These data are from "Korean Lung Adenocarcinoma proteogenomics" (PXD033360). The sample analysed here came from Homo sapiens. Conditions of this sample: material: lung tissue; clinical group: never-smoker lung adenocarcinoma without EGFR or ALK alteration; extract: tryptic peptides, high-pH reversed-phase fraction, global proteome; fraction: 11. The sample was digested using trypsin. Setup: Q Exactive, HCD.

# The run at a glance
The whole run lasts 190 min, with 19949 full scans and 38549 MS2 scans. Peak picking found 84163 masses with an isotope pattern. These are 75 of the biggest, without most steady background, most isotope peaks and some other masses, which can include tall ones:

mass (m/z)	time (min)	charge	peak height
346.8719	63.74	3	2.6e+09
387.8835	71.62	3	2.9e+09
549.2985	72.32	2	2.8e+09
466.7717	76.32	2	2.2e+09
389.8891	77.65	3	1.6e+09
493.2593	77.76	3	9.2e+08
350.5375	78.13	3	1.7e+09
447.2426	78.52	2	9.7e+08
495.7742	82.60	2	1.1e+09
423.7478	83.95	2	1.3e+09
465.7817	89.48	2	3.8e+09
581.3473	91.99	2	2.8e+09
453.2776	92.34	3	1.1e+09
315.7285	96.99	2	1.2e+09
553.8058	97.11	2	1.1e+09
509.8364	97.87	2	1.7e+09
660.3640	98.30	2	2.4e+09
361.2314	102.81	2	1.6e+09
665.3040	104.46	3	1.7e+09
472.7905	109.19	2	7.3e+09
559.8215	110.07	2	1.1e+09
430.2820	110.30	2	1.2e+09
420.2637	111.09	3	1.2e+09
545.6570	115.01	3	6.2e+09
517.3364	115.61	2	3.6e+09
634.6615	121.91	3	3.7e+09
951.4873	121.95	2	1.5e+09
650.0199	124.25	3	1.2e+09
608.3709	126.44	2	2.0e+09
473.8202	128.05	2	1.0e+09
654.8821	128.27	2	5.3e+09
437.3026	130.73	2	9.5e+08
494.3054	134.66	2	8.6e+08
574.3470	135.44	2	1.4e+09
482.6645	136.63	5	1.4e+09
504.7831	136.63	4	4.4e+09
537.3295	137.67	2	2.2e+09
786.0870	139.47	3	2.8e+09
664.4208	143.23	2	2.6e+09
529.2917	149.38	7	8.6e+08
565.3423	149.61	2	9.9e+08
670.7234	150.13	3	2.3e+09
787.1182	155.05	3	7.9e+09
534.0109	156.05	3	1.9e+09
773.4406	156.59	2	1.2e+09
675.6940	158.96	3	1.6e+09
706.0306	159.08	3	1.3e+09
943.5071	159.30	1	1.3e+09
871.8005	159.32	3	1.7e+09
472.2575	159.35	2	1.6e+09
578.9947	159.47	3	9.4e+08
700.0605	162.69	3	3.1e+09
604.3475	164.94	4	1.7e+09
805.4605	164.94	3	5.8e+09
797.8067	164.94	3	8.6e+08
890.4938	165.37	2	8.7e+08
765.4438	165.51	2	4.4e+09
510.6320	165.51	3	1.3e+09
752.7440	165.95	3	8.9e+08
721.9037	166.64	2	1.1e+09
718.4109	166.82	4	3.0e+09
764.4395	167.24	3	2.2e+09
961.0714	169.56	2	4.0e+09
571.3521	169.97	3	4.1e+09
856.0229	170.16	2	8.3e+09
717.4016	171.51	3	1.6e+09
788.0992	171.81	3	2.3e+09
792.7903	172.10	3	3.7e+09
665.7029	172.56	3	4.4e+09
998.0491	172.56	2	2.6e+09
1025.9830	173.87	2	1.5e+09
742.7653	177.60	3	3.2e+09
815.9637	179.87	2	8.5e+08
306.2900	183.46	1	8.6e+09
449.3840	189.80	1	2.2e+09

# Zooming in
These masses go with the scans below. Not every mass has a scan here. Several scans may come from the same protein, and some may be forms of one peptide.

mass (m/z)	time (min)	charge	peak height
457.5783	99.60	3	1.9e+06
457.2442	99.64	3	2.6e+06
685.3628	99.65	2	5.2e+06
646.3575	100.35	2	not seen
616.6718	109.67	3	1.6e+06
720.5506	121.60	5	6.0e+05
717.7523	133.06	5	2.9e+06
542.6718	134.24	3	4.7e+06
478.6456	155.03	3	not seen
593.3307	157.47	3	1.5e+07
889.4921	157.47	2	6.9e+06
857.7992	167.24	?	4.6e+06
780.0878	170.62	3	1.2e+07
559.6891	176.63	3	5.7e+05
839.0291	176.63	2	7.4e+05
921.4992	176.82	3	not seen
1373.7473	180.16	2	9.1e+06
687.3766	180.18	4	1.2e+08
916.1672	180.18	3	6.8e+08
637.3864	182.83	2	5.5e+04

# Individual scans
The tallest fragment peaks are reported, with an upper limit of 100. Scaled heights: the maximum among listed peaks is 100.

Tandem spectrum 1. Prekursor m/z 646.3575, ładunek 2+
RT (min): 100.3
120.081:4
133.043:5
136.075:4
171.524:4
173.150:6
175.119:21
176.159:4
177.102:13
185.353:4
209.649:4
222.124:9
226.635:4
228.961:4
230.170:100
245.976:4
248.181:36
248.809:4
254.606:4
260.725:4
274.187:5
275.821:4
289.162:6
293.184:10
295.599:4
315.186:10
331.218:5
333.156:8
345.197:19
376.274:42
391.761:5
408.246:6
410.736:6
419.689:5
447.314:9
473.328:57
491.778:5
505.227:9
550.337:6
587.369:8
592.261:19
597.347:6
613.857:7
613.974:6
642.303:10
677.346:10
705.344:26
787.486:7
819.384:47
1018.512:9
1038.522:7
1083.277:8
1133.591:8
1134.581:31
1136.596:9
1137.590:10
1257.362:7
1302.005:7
What it could be:
  [+229.1629]-DC[+57.0215]SINPK[+229.1629] 99%
Fragment matches: 376.274 (y1 +K[+229.1629]) | 473.328 (y2 +P) | 587.369 (y3 +N) | 787.486 (y5 +SI) | 345.197 (b1 +[+229.1629]-D) | 505.227 (b2 +C[+57.0215]) | 592.261 (b3 +S) | 705.344 (b4 +I) | 819.384 (b5 +N) | 677.346 (a4) | 133.043 (imm. C(cam)) | 230.170 (intact tag)

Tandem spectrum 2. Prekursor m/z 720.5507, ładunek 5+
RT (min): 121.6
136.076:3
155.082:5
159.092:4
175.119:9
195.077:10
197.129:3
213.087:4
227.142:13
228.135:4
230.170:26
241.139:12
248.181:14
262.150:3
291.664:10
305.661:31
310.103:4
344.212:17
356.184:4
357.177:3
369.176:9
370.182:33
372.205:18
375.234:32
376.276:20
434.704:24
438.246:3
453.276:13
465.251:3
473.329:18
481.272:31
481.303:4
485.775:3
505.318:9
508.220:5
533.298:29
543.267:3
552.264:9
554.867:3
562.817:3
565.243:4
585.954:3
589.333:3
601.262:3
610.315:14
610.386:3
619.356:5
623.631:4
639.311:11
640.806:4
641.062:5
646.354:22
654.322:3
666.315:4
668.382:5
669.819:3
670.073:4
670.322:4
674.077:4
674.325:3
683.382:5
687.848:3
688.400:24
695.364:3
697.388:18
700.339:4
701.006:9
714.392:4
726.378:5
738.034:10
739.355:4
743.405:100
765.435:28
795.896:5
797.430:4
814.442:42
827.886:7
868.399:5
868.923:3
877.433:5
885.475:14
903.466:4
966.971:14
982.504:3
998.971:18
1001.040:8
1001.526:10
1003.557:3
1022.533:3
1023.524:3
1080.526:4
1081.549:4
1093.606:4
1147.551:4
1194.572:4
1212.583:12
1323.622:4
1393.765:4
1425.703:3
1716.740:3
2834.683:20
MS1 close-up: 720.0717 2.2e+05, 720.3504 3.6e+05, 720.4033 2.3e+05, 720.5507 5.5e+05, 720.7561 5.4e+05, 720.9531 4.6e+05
What it could be:
  [+229.1629]-NHEEEM[+15.9949]NALRGQVGGEINVEM[+15.9949]DAAPGVDLSR 90%
Fragment matches: 175.119 (y1 +R) | 262.150 (y2 +S) | 375.234 (y3 +L) | 589.333 (y5 +VD) | 646.354 (y6 +G) | 743.405 (y7 +P) | 372.205 (y7^2) | 814.442 (y8 +A) | 885.475 (y9 +A) | 1147.551 (y11 +M[+15.9949]D) | 344.212 (b1 +[+229.1629]-N) | 481.272 (b2 +H) | 241.139 (b2^2) | 610.315 (b3 +E) | 305.661 (b3^2) | 739.355 (b4 +E) | 370.182 (b4^2) | 868.399 (b5 +E) | 434.704 (b5^2) | 508.220 (b6^2 +M[+15.9949]) | 565.243 (b7^2 +N) | 827.886 (b12^2) | 552.264 (b12^3) | 877.433 (b13^2 +V) | 998.971 (b16^2 +GGE) | 666.315 (b16^3) | 726.378 (y7-17) | 1212.583 (y12-64) | 1425.703 (y14-64) | 453.276 (a2) | 155.082 (PG internal) | 228.135 (QV internal) | 357.177 (EIN internal) | 369.176 (PGVD internal) | 230.170 (intact tag)

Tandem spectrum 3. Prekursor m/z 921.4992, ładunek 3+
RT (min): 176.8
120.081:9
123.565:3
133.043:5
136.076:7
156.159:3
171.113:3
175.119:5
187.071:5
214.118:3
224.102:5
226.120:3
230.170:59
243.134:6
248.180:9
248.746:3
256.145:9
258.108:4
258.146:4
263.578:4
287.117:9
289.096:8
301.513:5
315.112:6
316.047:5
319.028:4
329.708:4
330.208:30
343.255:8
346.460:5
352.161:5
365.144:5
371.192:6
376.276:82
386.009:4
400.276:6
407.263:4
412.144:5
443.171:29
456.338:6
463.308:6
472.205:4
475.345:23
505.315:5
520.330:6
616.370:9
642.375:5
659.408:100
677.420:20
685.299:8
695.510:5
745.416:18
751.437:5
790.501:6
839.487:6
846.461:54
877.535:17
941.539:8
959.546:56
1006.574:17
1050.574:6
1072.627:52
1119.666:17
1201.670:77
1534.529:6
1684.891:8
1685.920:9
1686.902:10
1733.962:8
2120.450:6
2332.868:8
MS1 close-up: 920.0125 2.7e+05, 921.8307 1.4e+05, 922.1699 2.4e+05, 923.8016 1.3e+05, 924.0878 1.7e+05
What it could be:
  [+229.1629]-LLC[+57.0215]ETLLEPGC[+57.0215]QLESLW[+15.9949]VK[+229.1629] 90%
Fragment matches: 376.276 (y1 +K[+229.1629]) | 475.345 (y2 +V) | 677.420 (y3 +W[+15.9949]) | 790.501 (y4 +L) | 877.535 (y5 +S) | 1006.574 (y6 +E) | 1119.666 (y7 +L) | 343.255 (b1 +[+229.1629]-L) | 456.338 (b2 +L) | 616.370 (b3 +C[+57.0215]) | 745.416 (b4 +E) | 846.461 (b5 +T) | 959.546 (b6 +L) | 1072.627 (b7 +L) | 1201.670 (b8 +E) | 659.408 (y3-18) | 941.539 (b6-18) | 243.134 (LE internal) | 289.096 (C[+57.0215]Q internal) | 315.112 (PGC[+57.0215] internal) | 371.192 (QLE internal) | 443.171 (PGC[+57.0215]Q internal) | 685.299 (PGC[+57.0215]QLE internal) | 133.043 (imm. C(cam)) | 230.170 (intact tag)

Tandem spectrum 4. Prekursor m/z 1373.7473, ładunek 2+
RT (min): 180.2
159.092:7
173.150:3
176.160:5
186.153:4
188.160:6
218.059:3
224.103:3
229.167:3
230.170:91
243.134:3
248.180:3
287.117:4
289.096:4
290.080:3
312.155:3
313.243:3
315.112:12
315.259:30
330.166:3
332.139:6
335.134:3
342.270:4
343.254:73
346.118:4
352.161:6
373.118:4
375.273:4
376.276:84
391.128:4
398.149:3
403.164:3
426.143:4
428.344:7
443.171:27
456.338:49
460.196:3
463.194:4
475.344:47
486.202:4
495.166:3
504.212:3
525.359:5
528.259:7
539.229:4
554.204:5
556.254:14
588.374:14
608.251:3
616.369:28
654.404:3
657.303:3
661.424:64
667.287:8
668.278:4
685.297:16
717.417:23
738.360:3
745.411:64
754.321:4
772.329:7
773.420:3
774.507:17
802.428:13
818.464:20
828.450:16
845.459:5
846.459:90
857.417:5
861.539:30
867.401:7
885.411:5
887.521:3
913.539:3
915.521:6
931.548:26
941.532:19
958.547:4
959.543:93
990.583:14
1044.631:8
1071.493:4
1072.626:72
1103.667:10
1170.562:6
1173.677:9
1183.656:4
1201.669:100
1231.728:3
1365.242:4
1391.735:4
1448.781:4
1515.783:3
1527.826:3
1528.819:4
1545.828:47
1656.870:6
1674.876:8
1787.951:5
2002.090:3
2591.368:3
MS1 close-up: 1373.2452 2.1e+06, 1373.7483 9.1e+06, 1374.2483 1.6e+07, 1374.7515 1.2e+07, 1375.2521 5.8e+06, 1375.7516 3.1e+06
Relative to scan 3, the neutral mass is about 16.00 Da lighter. Recurring here: scan 3's b3, b4, b5, b6, b7, b8, y1 and y2. Moved by the same mass: that scan's y3 to 661.424, y4 to 774.507, y5 to 861.539, y6 to 990.583, y7 to 1103.667.
What it could be:
  [+229.1629]-LLC[+57.0215]ETLLEPGC[+57.0215]QLESLWVK[+229.1629] 99%
Fragment matches: 376.276 (y1 +K[+229.1629]) | 475.344 (y2 +V) | 661.424 (y3 +W) | 774.507 (y4 +L) | 861.539 (y5 +S) | 990.583 (y6 +E) | 1103.667 (y7 +L) | 1231.728 (y8 +Q) | 1448.781 (y10 +GC[+57.0215]) | 1545.828 (y11 +P) | 773.420 (y11^2) | 1674.876 (y12 +E) | 1787.951 (y13 +L) | 2002.090 (y15 +TL) | 343.254 (b1 +[+229.1629]-L) | 456.338 (b2 +L) | 616.369 (b3 +C[+57.0215]) | 745.411 (b4 +E) | 846.459 (b5 +T) | 959.543 (b6 +L) | 1072.626 (b7 +L) | 1201.669 (b8 +E) | 1515.783 (b11 +PGC[+57.0215]) | 1527.826 (y11-18) | 1656.870 (y12-18) | 828.450 (b5-18) | 941.532 (b6-18) | 1183.656 (b8-18) | 315.259 (a1) | 428.344 (a2) | 588.374 (a3) | 717.417 (a4) | 818.464 (a5) | 931.548 (a6) | 1044.631 (a7) | 1173.677 (a8) | 1365.242 (precursor-17^2) | 218.059 (GC[+57.0215] internal) | 243.134 (LE internal) | 289.096 (C[+57.0215]Q internal) | 290.080 (C[+57.0215]E internal) | 312.155 (LES-18 internal) | 315.112 (PGC[+57.0215] internal) | 330.166 (LES internal) | 346.118 (GC[+57.0215]Q internal) | 373.118 (C[+57.0215]ET-18 internal) | 391.128 (C[+57.0215]ET internal) | 403.164 (LC[+57.0215]E internal) | 443.171 (PGC[+57.0215]Q internal) | 504.212 (LC[+57.0215]ET internal) | 556.254 (PGC[+57.0215]QL internal) | 685.297 (PGC[+57.0215]QLE internal) | 159.092 (imm. W) | 230.170 (intact tag) | 1528.819 (y11-18 M+1)

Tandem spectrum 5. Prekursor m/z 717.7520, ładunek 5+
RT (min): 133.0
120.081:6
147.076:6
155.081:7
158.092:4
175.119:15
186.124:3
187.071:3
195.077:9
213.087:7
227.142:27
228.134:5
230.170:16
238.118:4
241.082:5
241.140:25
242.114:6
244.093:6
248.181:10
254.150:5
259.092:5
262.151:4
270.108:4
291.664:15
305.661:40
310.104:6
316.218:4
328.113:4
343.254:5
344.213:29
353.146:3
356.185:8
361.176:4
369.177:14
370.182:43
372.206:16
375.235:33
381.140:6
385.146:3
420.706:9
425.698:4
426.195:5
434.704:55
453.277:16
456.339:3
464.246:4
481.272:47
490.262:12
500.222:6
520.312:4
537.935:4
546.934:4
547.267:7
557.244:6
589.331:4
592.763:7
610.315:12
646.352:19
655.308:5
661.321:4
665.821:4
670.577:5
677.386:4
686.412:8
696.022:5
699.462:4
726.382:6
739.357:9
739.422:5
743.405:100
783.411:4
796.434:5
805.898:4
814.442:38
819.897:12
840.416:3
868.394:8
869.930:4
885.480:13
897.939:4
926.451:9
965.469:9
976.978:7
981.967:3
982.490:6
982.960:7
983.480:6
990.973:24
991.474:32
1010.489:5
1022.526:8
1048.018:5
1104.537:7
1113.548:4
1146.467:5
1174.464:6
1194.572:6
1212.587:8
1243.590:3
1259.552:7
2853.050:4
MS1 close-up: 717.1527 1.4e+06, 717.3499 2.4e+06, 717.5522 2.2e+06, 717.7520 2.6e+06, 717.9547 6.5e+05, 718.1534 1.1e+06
What it could be:
  [+229.1629]-NHEEEMNALRGQVGGEINVEM[+15.9949]DAAPGVDLSR selected as M+2 99%
Fragment matches: 175.119 (y1 +R) | 262.151 (y2 +S) | 375.235 (y3 +L) | 490.262 (y4 +D) | 589.331 (y5 +V) | 646.352 (y6 +G) | 743.405 (y7 +P) | 372.206 (y7^2) | 814.442 (y8 +A) | 885.480 (y9 +A) | 344.213 (b1 +[+229.1629]-N) | 481.272 (b2 +H) | 241.140 (b2^2) | 610.315 (b3 +E) | 305.661 (b3^2) | 739.357 (b4 +E) | 370.182 (b4^2) | 868.394 (b5 +E) | 434.704 (b5^2) | 500.222 (b6^2 +M) | 557.244 (b7^2 +N) | 592.763 (b8^2 +A) | 819.897 (b12^2) | 546.934 (b12^3) | 897.939 (b14^2 +VG) | 926.451 (b15^2 +G) | 990.973 (b16^2 +E) | 1104.537 (b18^2 +IN) | 158.092 (y1-17) | 726.382 (y7-17) | 796.434 (y8-18) | 982.490 (y10-18) | 983.480 (y10-17) | 1212.587 (y12-64) | 1259.552 (y12-17) | 464.246 (b2-17) | 361.176 (b4-18^2) | 425.698 (b5-18^2) | 981.967 (b16-18^2) | 316.218 (a1) | 453.277 (a2) | 155.081 (PG internal) | 187.071 (GE internal) | 228.134 (QV internal) | 241.082 (EE-18 internal) | 244.093 (GGE internal) | 254.150 (PGV internal) | 259.092 (EE internal) | 369.177 (PGVD internal) | 230.170 (intact tag) | 547.267 (b12^3 M+1) | 991.474 (b16^2 M+1)

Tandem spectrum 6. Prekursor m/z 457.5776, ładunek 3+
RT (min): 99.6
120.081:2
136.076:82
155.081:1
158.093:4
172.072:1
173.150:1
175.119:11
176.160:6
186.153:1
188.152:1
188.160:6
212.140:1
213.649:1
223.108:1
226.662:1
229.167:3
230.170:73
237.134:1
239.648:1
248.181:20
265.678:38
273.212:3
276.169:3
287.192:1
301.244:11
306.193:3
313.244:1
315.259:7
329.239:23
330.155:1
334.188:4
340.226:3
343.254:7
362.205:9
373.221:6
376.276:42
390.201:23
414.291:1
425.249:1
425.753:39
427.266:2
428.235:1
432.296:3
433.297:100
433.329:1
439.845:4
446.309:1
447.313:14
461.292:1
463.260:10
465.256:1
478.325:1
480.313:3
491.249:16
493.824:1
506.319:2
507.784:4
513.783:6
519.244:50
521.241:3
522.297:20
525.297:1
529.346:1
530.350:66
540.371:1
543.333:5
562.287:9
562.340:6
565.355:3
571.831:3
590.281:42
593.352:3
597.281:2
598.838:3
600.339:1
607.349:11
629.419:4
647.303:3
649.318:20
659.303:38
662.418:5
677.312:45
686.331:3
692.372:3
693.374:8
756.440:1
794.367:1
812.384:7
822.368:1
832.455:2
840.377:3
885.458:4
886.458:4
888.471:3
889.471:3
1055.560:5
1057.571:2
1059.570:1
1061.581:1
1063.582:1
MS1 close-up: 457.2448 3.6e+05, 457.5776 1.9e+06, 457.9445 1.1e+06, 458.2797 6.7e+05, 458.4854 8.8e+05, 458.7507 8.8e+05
What it could be:
  [+229.1629]-C[+57.0215]EASYPGK[+229.1629] selected as M+1 99%
Fragment matches: 376.276 (y1 +K[+229.1629]) | 433.297 (y2 +G) | 530.350 (y3 +P) | 265.678 (y3^2) | 390.201 (b1 +[+229.1629]-C[+57.0215]) | 519.244 (b2 +E) | 590.281 (b3 +A) | 677.312 (b4 +S) | 840.377 (b5 +Y) | 659.303 (b4-18) | 822.368 (b5-18) | 362.205 (a1) | 491.249 (a2) | 562.287 (a3) | 649.318 (a4) | 812.384 (a5) | 155.081 (PG internal) | 136.076 (imm. Y) | 230.170 (intact tag)

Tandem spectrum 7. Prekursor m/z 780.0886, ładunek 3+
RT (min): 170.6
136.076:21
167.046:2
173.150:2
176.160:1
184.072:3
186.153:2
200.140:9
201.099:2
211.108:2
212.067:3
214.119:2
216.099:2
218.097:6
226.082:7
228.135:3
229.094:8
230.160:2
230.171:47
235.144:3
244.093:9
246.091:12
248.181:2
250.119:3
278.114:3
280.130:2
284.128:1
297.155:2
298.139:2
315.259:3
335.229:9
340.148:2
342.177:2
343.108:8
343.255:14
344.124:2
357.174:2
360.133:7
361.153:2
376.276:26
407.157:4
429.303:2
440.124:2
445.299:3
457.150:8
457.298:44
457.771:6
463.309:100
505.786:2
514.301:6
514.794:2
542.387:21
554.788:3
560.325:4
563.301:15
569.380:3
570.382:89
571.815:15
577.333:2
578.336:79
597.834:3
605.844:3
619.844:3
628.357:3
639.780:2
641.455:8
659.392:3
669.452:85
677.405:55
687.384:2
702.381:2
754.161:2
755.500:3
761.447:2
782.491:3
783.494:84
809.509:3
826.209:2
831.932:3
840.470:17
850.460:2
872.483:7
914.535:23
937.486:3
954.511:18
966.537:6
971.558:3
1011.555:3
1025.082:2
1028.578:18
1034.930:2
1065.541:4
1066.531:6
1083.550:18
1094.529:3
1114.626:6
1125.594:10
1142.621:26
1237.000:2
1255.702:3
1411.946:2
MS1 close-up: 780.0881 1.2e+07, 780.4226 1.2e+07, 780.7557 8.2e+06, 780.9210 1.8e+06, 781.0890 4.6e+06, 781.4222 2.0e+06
What it could be:
  [+229.1629]-LNLVNMNNIENYVDSK[+229.1629] 99%
Fragment matches: 376.276 (y1 +K[+229.1629]) | 463.309 (y2 +S) | 578.336 (y3 +D) | 677.405 (y4 +V) | 840.470 (y5 +Y) | 954.511 (y6 +N) | 1083.550 (y7 +E) | 343.255 (b1 +[+229.1629]-L) | 457.298 (b2 +N) | 570.382 (b3 +L) | 669.452 (b4 +V) | 783.494 (b5 +N) | 914.535 (b6 +M) | 1028.578 (b7 +N) | 1142.621 (b8 +N) | 1255.702 (b9 +I) | 445.299 (y2-18) | 560.325 (y3-18) | 659.392 (y4-18) | 937.486 (y6-17) | 1065.541 (y7-18) | 1066.531 (y7-17) | 1011.555 (b7-17) | 1125.594 (b8-17) | 315.259 (a1) | 429.303 (a2) | 542.387 (a3) | 641.455 (a4) | 755.500 (a5) | 1114.626 (a8) | 200.140 (NL-28 internal) | 201.099 (NN-28 internal) | 214.119 (VN internal) | 216.099 (EN-28 internal) | 218.097 (NM-28 internal) | 226.082 (EN-18 internal) | 228.135 (NL internal) | 229.094 (NN internal) | 244.093 (EN internal) | 246.091 (NM internal) | 250.119 (NY-28 internal) | 278.114 (NY internal) | 342.177 (NNI internal) | 357.174 (NIE internal) | 360.133 (NMN internal) | 407.157 (ENY internal) | 136.076 (imm. Y) | 230.171 (intact tag)

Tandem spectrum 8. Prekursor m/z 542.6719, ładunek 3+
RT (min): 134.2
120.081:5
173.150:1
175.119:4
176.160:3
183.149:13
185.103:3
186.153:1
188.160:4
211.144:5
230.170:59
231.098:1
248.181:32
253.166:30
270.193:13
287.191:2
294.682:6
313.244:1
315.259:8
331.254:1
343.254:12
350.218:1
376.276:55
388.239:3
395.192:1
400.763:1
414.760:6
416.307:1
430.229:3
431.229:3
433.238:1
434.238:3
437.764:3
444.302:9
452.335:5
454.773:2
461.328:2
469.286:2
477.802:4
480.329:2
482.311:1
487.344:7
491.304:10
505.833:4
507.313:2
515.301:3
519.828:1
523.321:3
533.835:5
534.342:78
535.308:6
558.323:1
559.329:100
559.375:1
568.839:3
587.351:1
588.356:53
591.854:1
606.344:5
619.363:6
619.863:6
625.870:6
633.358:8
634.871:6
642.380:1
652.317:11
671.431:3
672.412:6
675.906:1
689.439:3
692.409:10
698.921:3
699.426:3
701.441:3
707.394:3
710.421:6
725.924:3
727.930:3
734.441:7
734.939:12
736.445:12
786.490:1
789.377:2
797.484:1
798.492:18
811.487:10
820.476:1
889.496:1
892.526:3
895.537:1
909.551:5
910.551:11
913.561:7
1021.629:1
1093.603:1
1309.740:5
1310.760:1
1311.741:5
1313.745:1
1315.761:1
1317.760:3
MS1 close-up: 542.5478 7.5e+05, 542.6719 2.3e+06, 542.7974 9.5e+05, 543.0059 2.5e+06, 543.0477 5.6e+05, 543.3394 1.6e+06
What it could be:
  [+229.1629]-LTDIRPIPDK[+229.1629] 99%
Fragment matches: 376.276 (y1 +K[+229.1629]) | 491.304 (y2 +D) | 588.356 (y3 +P) | 294.682 (y3^2) | 701.441 (y4 +I) | 798.492 (y5 +P) | 477.802 (y6^2 +R) | 534.342 (y7^2 +I) | 591.854 (y8^2 +D) | 642.380 (y9^2 +T) | 343.254 (b1 +[+229.1629]-L) | 444.302 (b2 +T) | 559.329 (b3 +D) | 672.412 (b4 +I) | 414.760 (b5^2 +R) | 519.828 (b7^2 +PI) | 625.870 (b9^2 +PD) | 469.286 (y6-17^2) | 811.487 (b5-17) | 454.773 (b6-17^2) | 1021.629 (b7-17) | 315.259 (a1) | 416.307 (a2) | 183.149 (PI-28 internal) | 211.144 (PI internal) | 270.193 (IR internal) | 480.329 (IRPI internal) | 230.170 (intact tag)

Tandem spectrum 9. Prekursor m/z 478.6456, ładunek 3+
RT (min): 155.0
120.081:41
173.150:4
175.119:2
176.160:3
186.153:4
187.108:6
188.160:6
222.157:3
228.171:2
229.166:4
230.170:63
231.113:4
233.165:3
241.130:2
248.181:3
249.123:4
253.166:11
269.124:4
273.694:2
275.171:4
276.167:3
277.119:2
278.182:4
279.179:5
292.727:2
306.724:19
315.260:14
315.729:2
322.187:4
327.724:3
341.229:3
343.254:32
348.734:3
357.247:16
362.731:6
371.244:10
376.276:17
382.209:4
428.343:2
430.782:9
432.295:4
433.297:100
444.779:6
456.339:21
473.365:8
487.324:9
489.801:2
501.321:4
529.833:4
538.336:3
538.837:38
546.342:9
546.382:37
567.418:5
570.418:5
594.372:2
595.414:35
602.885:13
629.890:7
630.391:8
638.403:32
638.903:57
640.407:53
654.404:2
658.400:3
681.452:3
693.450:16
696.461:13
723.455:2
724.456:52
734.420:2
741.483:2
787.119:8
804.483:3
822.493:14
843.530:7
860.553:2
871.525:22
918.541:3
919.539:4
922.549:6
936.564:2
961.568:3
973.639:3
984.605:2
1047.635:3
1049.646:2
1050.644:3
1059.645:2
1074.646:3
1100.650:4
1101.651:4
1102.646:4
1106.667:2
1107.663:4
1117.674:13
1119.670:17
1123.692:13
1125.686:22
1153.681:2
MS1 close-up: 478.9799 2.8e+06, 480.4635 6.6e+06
What it could be:
  [+229.1629]-ILREFLGK[+229.1629] 99%
Fragment matches: 376.276 (y1 +K[+229.1629]) | 433.297 (y2 +G) | 546.382 (y3 +L) | 273.694 (y3^2) | 693.450 (y4 +F) | 822.493 (y5 +E) | 489.801 (y6^2 +R) | 546.342 (y7^2 +L) | 343.254 (b1 +[+229.1629]-I) | 456.339 (b2 +L) | 306.724 (b3^2 +R) | 741.483 (b4 +E) | 371.244 (b4^2) | 444.779 (b5^2 +F) | 501.321 (b6^2 +L) | 529.833 (b7^2 +G) | 804.483 (y5-18) | 961.568 (y6-17) | 1074.646 (y7-17) | 595.414 (b3-17) | 724.456 (b4-17) | 362.731 (b4-17^2) | 871.525 (b5-17) | 984.605 (b6-17) | 315.260 (a1) | 428.343 (a2) | 249.123 (EF-28 internal) | 277.119 (EF internal) | 120.081 (imm. F) | 230.170 (intact tag)

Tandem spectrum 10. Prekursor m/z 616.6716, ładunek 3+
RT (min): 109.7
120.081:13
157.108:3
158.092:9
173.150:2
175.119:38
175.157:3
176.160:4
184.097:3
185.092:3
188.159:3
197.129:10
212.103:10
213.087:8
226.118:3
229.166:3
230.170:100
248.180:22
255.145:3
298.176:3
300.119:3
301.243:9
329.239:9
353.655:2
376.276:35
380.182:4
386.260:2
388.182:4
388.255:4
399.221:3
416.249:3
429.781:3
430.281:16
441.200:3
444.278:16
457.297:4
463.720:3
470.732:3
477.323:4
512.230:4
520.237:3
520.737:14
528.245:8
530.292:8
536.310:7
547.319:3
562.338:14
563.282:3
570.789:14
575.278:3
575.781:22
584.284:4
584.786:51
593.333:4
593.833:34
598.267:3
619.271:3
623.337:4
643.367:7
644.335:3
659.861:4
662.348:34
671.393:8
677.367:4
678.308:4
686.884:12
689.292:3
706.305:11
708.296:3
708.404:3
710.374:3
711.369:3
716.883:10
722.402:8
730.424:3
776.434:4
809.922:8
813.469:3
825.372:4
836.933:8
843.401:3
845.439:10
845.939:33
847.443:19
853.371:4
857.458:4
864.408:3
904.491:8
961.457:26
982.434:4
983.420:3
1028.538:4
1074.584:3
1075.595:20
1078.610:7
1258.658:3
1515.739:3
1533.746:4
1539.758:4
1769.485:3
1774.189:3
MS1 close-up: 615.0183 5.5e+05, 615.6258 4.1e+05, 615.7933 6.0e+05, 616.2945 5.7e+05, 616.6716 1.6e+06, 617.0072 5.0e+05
What it could be:
  [+229.1629]-WNK[+229.1629]PSDVSATER 99%
Fragment matches: 175.119 (y1 +R) | 563.282 (y5) | 662.348 (y6 +V) | 864.408 (y8 +SD) | 961.457 (y9 +P) | 659.861 (y10^2 +K[+229.1629]) | 716.883 (y11^2 +N) | 416.249 (b1 +[+229.1629]-W) | 530.292 (b2 +N) | 444.278 (b3^2 +K[+229.1629]) | 593.833 (b6^2 +PSD) | 643.367 (b7^2 +V) | 686.884 (b8^2 +S) | 722.402 (b9^2 +A) | 157.108 (y1-18) | 158.092 (y1-17) | 388.182 (y3-17) | 644.335 (y6-18) | 380.182 (y7-18^2) | 388.255 (a1) | 300.119 (PSD internal) | 230.170 (intact tag)

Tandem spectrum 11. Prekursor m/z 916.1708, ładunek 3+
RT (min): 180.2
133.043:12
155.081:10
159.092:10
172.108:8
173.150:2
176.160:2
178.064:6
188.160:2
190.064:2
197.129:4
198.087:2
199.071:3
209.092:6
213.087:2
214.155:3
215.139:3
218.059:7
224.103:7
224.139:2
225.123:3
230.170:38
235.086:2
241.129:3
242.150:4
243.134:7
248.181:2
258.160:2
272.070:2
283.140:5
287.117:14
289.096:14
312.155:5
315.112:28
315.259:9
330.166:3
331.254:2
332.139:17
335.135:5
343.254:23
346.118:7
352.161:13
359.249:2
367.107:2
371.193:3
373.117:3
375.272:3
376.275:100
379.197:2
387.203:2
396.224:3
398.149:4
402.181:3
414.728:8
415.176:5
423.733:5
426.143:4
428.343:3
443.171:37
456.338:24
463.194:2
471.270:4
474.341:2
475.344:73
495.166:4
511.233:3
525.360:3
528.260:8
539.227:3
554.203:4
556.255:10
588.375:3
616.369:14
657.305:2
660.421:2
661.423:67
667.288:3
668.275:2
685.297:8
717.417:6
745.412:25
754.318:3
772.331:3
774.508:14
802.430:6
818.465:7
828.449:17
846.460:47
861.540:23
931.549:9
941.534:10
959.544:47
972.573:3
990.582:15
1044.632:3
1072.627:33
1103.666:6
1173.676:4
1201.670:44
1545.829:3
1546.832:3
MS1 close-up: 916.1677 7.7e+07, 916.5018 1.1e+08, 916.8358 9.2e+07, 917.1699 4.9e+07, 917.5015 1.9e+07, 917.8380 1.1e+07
Same neutral mass as scan 4, in a different charge state and at about the same time. The peaks in common include scan 4's y1, y2, y3, y4, y5, y6, y7 and y11.
What it could be:
  [+229.1629]-LLC[+57.0215]ETLLEPGC[+57.0215]QLESLWVK[+229.1629] 99%
Fragment matches: 376.275 (y1 +K[+229.1629]) | 475.344 (y2 +V) | 661.423 (y3 +W) | 774.508 (y4 +L) | 861.540 (y5 +S) | 990.582 (y6 +E) | 1103.666 (y7 +L) | 1545.829 (y11) | 343.254 (b1 +[+229.1629]-L) | 456.338 (b2 +L) | 616.369 (b3 +C[+57.0215]) | 745.412 (b4 +E) | 846.460 (b5 +T) | 959.544 (b6 +L) | 1072.627 (b7 +L) | 1201.670 (b8 +E) | 359.249 (y1-17) | 972.573 (y6-18) | 828.449 (b5-18) | 941.534 (b6-18) | 315.259 (a1) | 428.343 (a2) | 588.375 (a3) | 717.417 (a4) | 818.465 (a5) | 931.549 (a6) | 1044.632 (a7) | 1173.676 (a8) | 155.081 (PG internal) | 190.064 (GC[+57.0215]-28 internal) | 197.129 (TL-18 internal) | 214.155 (QL-28 internal) | 215.139 (TL internal) | 218.059 (GC[+57.0215] internal) | 225.123 (LE-18 internal) | 242.150 (QL internal) | 243.134 (LE internal) | 289.096 (C[+57.0215]Q internal) | 312.155 (LES-18 internal) | 315.112 (PGC[+57.0215] internal) | 330.166 (LES internal) | 346.118 (GC[+57.0215]Q internal) | 371.193 (QLE internal) | 387.203 (SLW internal) | 402.181 (C[+57.0215]QL internal) | 443.171 (PGC[+57.0215]Q internal) | 556.255 (PGC[+57.0215]QL internal) | 685.297 (PGC[+57.0215]QLE internal) | 133.043 (imm. C(cam)) | 159.092 (imm. W) | 230.170 (intact tag) | 1546.832 (y11 M+1)

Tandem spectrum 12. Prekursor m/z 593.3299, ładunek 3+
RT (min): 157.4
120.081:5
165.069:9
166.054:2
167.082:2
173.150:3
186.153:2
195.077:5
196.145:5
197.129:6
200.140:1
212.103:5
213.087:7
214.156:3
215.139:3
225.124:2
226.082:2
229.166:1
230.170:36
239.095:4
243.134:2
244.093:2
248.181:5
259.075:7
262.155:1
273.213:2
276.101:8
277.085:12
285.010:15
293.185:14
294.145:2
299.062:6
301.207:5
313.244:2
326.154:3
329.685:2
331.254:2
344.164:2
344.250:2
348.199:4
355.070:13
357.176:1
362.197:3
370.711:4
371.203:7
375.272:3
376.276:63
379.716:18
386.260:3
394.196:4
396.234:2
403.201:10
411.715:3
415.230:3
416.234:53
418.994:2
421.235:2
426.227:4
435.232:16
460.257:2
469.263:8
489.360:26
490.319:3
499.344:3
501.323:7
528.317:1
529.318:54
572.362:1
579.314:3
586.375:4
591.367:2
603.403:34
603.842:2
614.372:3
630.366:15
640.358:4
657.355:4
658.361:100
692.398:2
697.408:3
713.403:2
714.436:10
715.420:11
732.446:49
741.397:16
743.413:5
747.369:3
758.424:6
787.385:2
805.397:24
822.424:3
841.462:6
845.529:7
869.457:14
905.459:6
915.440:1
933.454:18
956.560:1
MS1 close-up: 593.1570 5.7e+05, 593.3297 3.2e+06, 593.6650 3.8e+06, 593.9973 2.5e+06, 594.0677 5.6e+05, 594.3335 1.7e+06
What it could be:
  [+229.1629]-ADLEM[+15.9949]QIENLK[+229.1629] 99%
Fragment matches: 376.276 (y1 +K[+229.1629]) | 489.360 (y2 +L) | 603.403 (y3 +N) | 732.446 (y4 +E) | 845.529 (y5 +I) | 301.207 (b1 +[+229.1629]-A) | 416.234 (b2 +D) | 529.318 (b3 +L) | 658.361 (b4 +E) | 805.397 (b5 +M[+15.9949]) | 933.454 (b6 +Q) | 586.375 (y3-17) | 714.436 (y4-18) | 715.420 (y4-17) | 956.560 (y6-17) | 741.397 (b5-64) | 787.385 (b5-18) | 869.457 (b6-64) | 915.440 (b6-18) | 273.213 (a1) | 501.323 (a3) | 630.366 (a4) | 905.459 (a6) | 215.139 (LE-28 internal) | 225.124 (LE-18 internal) | 226.082 (EN-18 internal) | 243.134 (LE internal) | 244.093 (EN internal) | 259.075 (EM[+15.9949]-18 internal) | 276.101 (M[+15.9949]Q internal) | 277.085 (EM[+15.9949] internal) | 357.176 (IEN internal) | 230.170 (intact tag)

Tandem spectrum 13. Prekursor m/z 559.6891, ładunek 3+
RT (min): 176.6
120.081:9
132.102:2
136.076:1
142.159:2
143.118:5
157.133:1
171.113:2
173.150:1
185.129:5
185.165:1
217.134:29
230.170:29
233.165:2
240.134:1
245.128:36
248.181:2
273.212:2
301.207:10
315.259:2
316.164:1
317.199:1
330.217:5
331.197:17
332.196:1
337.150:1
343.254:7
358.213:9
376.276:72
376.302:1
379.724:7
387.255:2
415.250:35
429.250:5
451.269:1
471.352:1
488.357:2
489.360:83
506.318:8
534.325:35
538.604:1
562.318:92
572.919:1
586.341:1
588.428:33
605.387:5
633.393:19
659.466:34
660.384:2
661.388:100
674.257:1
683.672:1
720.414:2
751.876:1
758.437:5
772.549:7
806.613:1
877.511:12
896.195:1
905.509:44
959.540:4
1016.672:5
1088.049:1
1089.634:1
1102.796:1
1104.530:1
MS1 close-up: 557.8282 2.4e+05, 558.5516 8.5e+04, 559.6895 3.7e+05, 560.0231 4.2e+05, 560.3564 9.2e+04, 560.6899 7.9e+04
What it could be:
  [+229.1629]-ANFVPFIAVLK[+229.1629] 99%
Fragment matches: 376.276 (y1 +K[+229.1629]) | 489.360 (y2 +L) | 588.428 (y3 +V) | 659.466 (y4 +A) | 772.549 (y5 +I) | 1016.672 (y7 +PF) | 301.207 (b1 +[+229.1629]-A) | 415.250 (b2 +N) | 562.318 (b3 +F) | 661.388 (b4 +V) | 758.437 (b5 +P) | 905.509 (b6 +F) | 1089.634 (b8 +IA) | 471.352 (y2-18) | 273.212 (a1) | 387.255 (a2) | 534.325 (a3) | 633.393 (a4) | 877.511 (a6) | 143.118 (AV-28 internal) | 157.133 (IA-28 internal) | 171.113 (AV internal) | 185.129 (IA internal) | 217.134 (PF-28 internal) | 245.128 (PF internal) | 332.196 (FIA internal) | 358.213 (PFI internal) | 429.250 (PFIA internal) | 120.081 (imm. F) | 230.170 (intact tag)

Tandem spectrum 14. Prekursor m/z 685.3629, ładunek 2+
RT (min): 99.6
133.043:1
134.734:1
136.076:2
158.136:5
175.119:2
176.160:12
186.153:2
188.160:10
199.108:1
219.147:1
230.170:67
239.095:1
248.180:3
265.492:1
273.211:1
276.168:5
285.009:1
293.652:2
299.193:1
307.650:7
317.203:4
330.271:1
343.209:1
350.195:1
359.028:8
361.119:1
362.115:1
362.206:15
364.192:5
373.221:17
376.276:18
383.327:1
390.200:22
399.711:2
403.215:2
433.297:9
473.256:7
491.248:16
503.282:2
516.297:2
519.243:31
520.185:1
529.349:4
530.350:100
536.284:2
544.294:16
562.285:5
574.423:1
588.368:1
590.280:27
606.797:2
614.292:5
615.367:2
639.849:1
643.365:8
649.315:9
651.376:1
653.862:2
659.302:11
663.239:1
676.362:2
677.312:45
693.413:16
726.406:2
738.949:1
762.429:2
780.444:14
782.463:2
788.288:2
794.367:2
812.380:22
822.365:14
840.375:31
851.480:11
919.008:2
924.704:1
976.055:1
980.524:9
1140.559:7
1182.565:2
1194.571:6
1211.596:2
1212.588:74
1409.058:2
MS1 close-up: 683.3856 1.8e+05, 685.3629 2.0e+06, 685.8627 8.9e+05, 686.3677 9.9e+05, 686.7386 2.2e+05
What it could be:
  [+229.1629]-C[+57.0215]EASYPGK[+229.1629] 99%
Fragment matches: 376.276 (y1 +K[+229.1629]) | 433.297 (y2 +G) | 530.350 (y3 +P) | 693.413 (y4 +Y) | 780.444 (y5 +S) | 851.480 (y6 +A) | 980.524 (y7 +E) | 390.200 (b1 +[+229.1629]-C[+57.0215]) | 519.243 (b2 +E) | 590.280 (b3 +A) | 677.312 (b4 +S) | 840.375 (b5 +Y) | 762.429 (y5-18) | 659.302 (b4-18) | 822.365 (b5-18) | 362.206 (a1) | 491.248 (a2) | 562.285 (a3) | 649.315 (a4) | 812.380 (a5) | 676.362 (precursor-18^2) | 133.043 (imm. C(cam)) | 136.076 (imm. Y) | 230.170 (intact tag)

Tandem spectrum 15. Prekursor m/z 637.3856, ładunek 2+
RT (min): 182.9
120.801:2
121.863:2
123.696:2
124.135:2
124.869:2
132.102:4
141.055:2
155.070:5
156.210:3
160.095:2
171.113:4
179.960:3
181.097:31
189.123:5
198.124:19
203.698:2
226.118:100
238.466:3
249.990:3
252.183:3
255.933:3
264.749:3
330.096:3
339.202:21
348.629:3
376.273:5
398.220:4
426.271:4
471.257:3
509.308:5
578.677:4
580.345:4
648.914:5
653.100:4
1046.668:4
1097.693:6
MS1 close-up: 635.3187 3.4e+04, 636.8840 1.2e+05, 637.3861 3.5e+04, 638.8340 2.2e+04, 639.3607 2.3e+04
What it could be: no confident match

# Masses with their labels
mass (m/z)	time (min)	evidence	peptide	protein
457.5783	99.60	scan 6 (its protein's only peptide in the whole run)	[+229.1629]-C[+57.0215]EASYPGK[+229.1629] selected as M+1	PRSS1 (or a close relative) (rests on one peptide)
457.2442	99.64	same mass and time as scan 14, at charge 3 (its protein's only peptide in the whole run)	[+229.1629]-C[+57.0215]EASYPGK[+229.1629]	PRSS1 (or a close relative) (rests on one peptide)
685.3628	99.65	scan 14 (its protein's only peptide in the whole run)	[+229.1629]-C[+57.0215]EASYPGK[+229.1629]	PRSS1 (or a close relative) (rests on one peptide)
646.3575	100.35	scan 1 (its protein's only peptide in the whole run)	[+229.1629]-DC[+57.0215]SINPK[+229.1629]	NDST1 (rests on one peptide)
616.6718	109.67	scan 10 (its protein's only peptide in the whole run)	[+229.1629]-WNK[+229.1629]PSDVSATER	USP6NL (rests on one peptide)
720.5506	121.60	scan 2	[+229.1629]-NHEEEM[+15.9949]NALRGQVGGEINVEM[+15.9949]DAAPGVDLSR	KRT17 (or a close relative), a contaminant
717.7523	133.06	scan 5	[+229.1629]-NHEEEMNALRGQVGGEINVEM[+15.9949]DAAPGVDLSR selected as M+2	KRT17 (or a close relative), a contaminant
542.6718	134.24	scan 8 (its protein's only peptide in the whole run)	[+229.1629]-LTDIRPIPDK[+229.1629]	VPS50 (rests on one peptide)
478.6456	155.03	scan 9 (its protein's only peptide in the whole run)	[+229.1629]-ILREFLGK[+229.1629]	ABHD12 (rests on one peptide)
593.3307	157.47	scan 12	[+229.1629]-ADLEM[+15.9949]QIENLK[+229.1629]	KRT17 (or a close relative), a contaminant
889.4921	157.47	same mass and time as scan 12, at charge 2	[+229.1629]-ADLEM[+15.9949]QIENLK[+229.1629]	KRT17 (or a close relative), a contaminant
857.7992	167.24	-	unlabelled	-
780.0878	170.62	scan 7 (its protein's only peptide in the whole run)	[+229.1629]-LNLVNMNNIENYVDSK[+229.1629]	FGL2 (rests on one peptide)
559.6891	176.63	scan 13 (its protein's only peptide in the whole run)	[+229.1629]-ANFVPFIAVLK[+229.1629]	AFG1L (rests on one peptide)
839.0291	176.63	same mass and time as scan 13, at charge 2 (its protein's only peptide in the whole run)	[+229.1629]-ANFVPFIAVLK[+229.1629]	AFG1L (rests on one peptide)
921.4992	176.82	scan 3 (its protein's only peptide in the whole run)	[+229.1629]-LLC[+57.0215]ETLLEPGC[+57.0215]QLESLW[+15.9949]VK[+229.1629]	RNH1 (rests on one peptide)
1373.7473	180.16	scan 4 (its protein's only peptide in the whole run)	[+229.1629]-LLC[+57.0215]ETLLEPGC[+57.0215]QLESLWVK[+229.1629]	RNH1 (rests on one peptide)
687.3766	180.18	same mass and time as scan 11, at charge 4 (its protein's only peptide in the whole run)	[+229.1629]-LLC[+57.0215]ETLLEPGC[+57.0215]QLESLWVK[+229.1629]	RNH1 (rests on one peptide)
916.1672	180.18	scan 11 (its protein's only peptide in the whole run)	[+229.1629]-LLC[+57.0215]ETLLEPGC[+57.0215]QLESLWVK[+229.1629]	RNH1 (rests on one peptide)
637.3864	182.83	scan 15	unlabelled	-

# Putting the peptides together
- Scans 2, 5 and 12: 2 peptides of Keratin, type I cytoskeletal 17 (KRT17, Q04695), a common contaminant. These scans cover residues 202-212 and 221-251 of its 432 residues.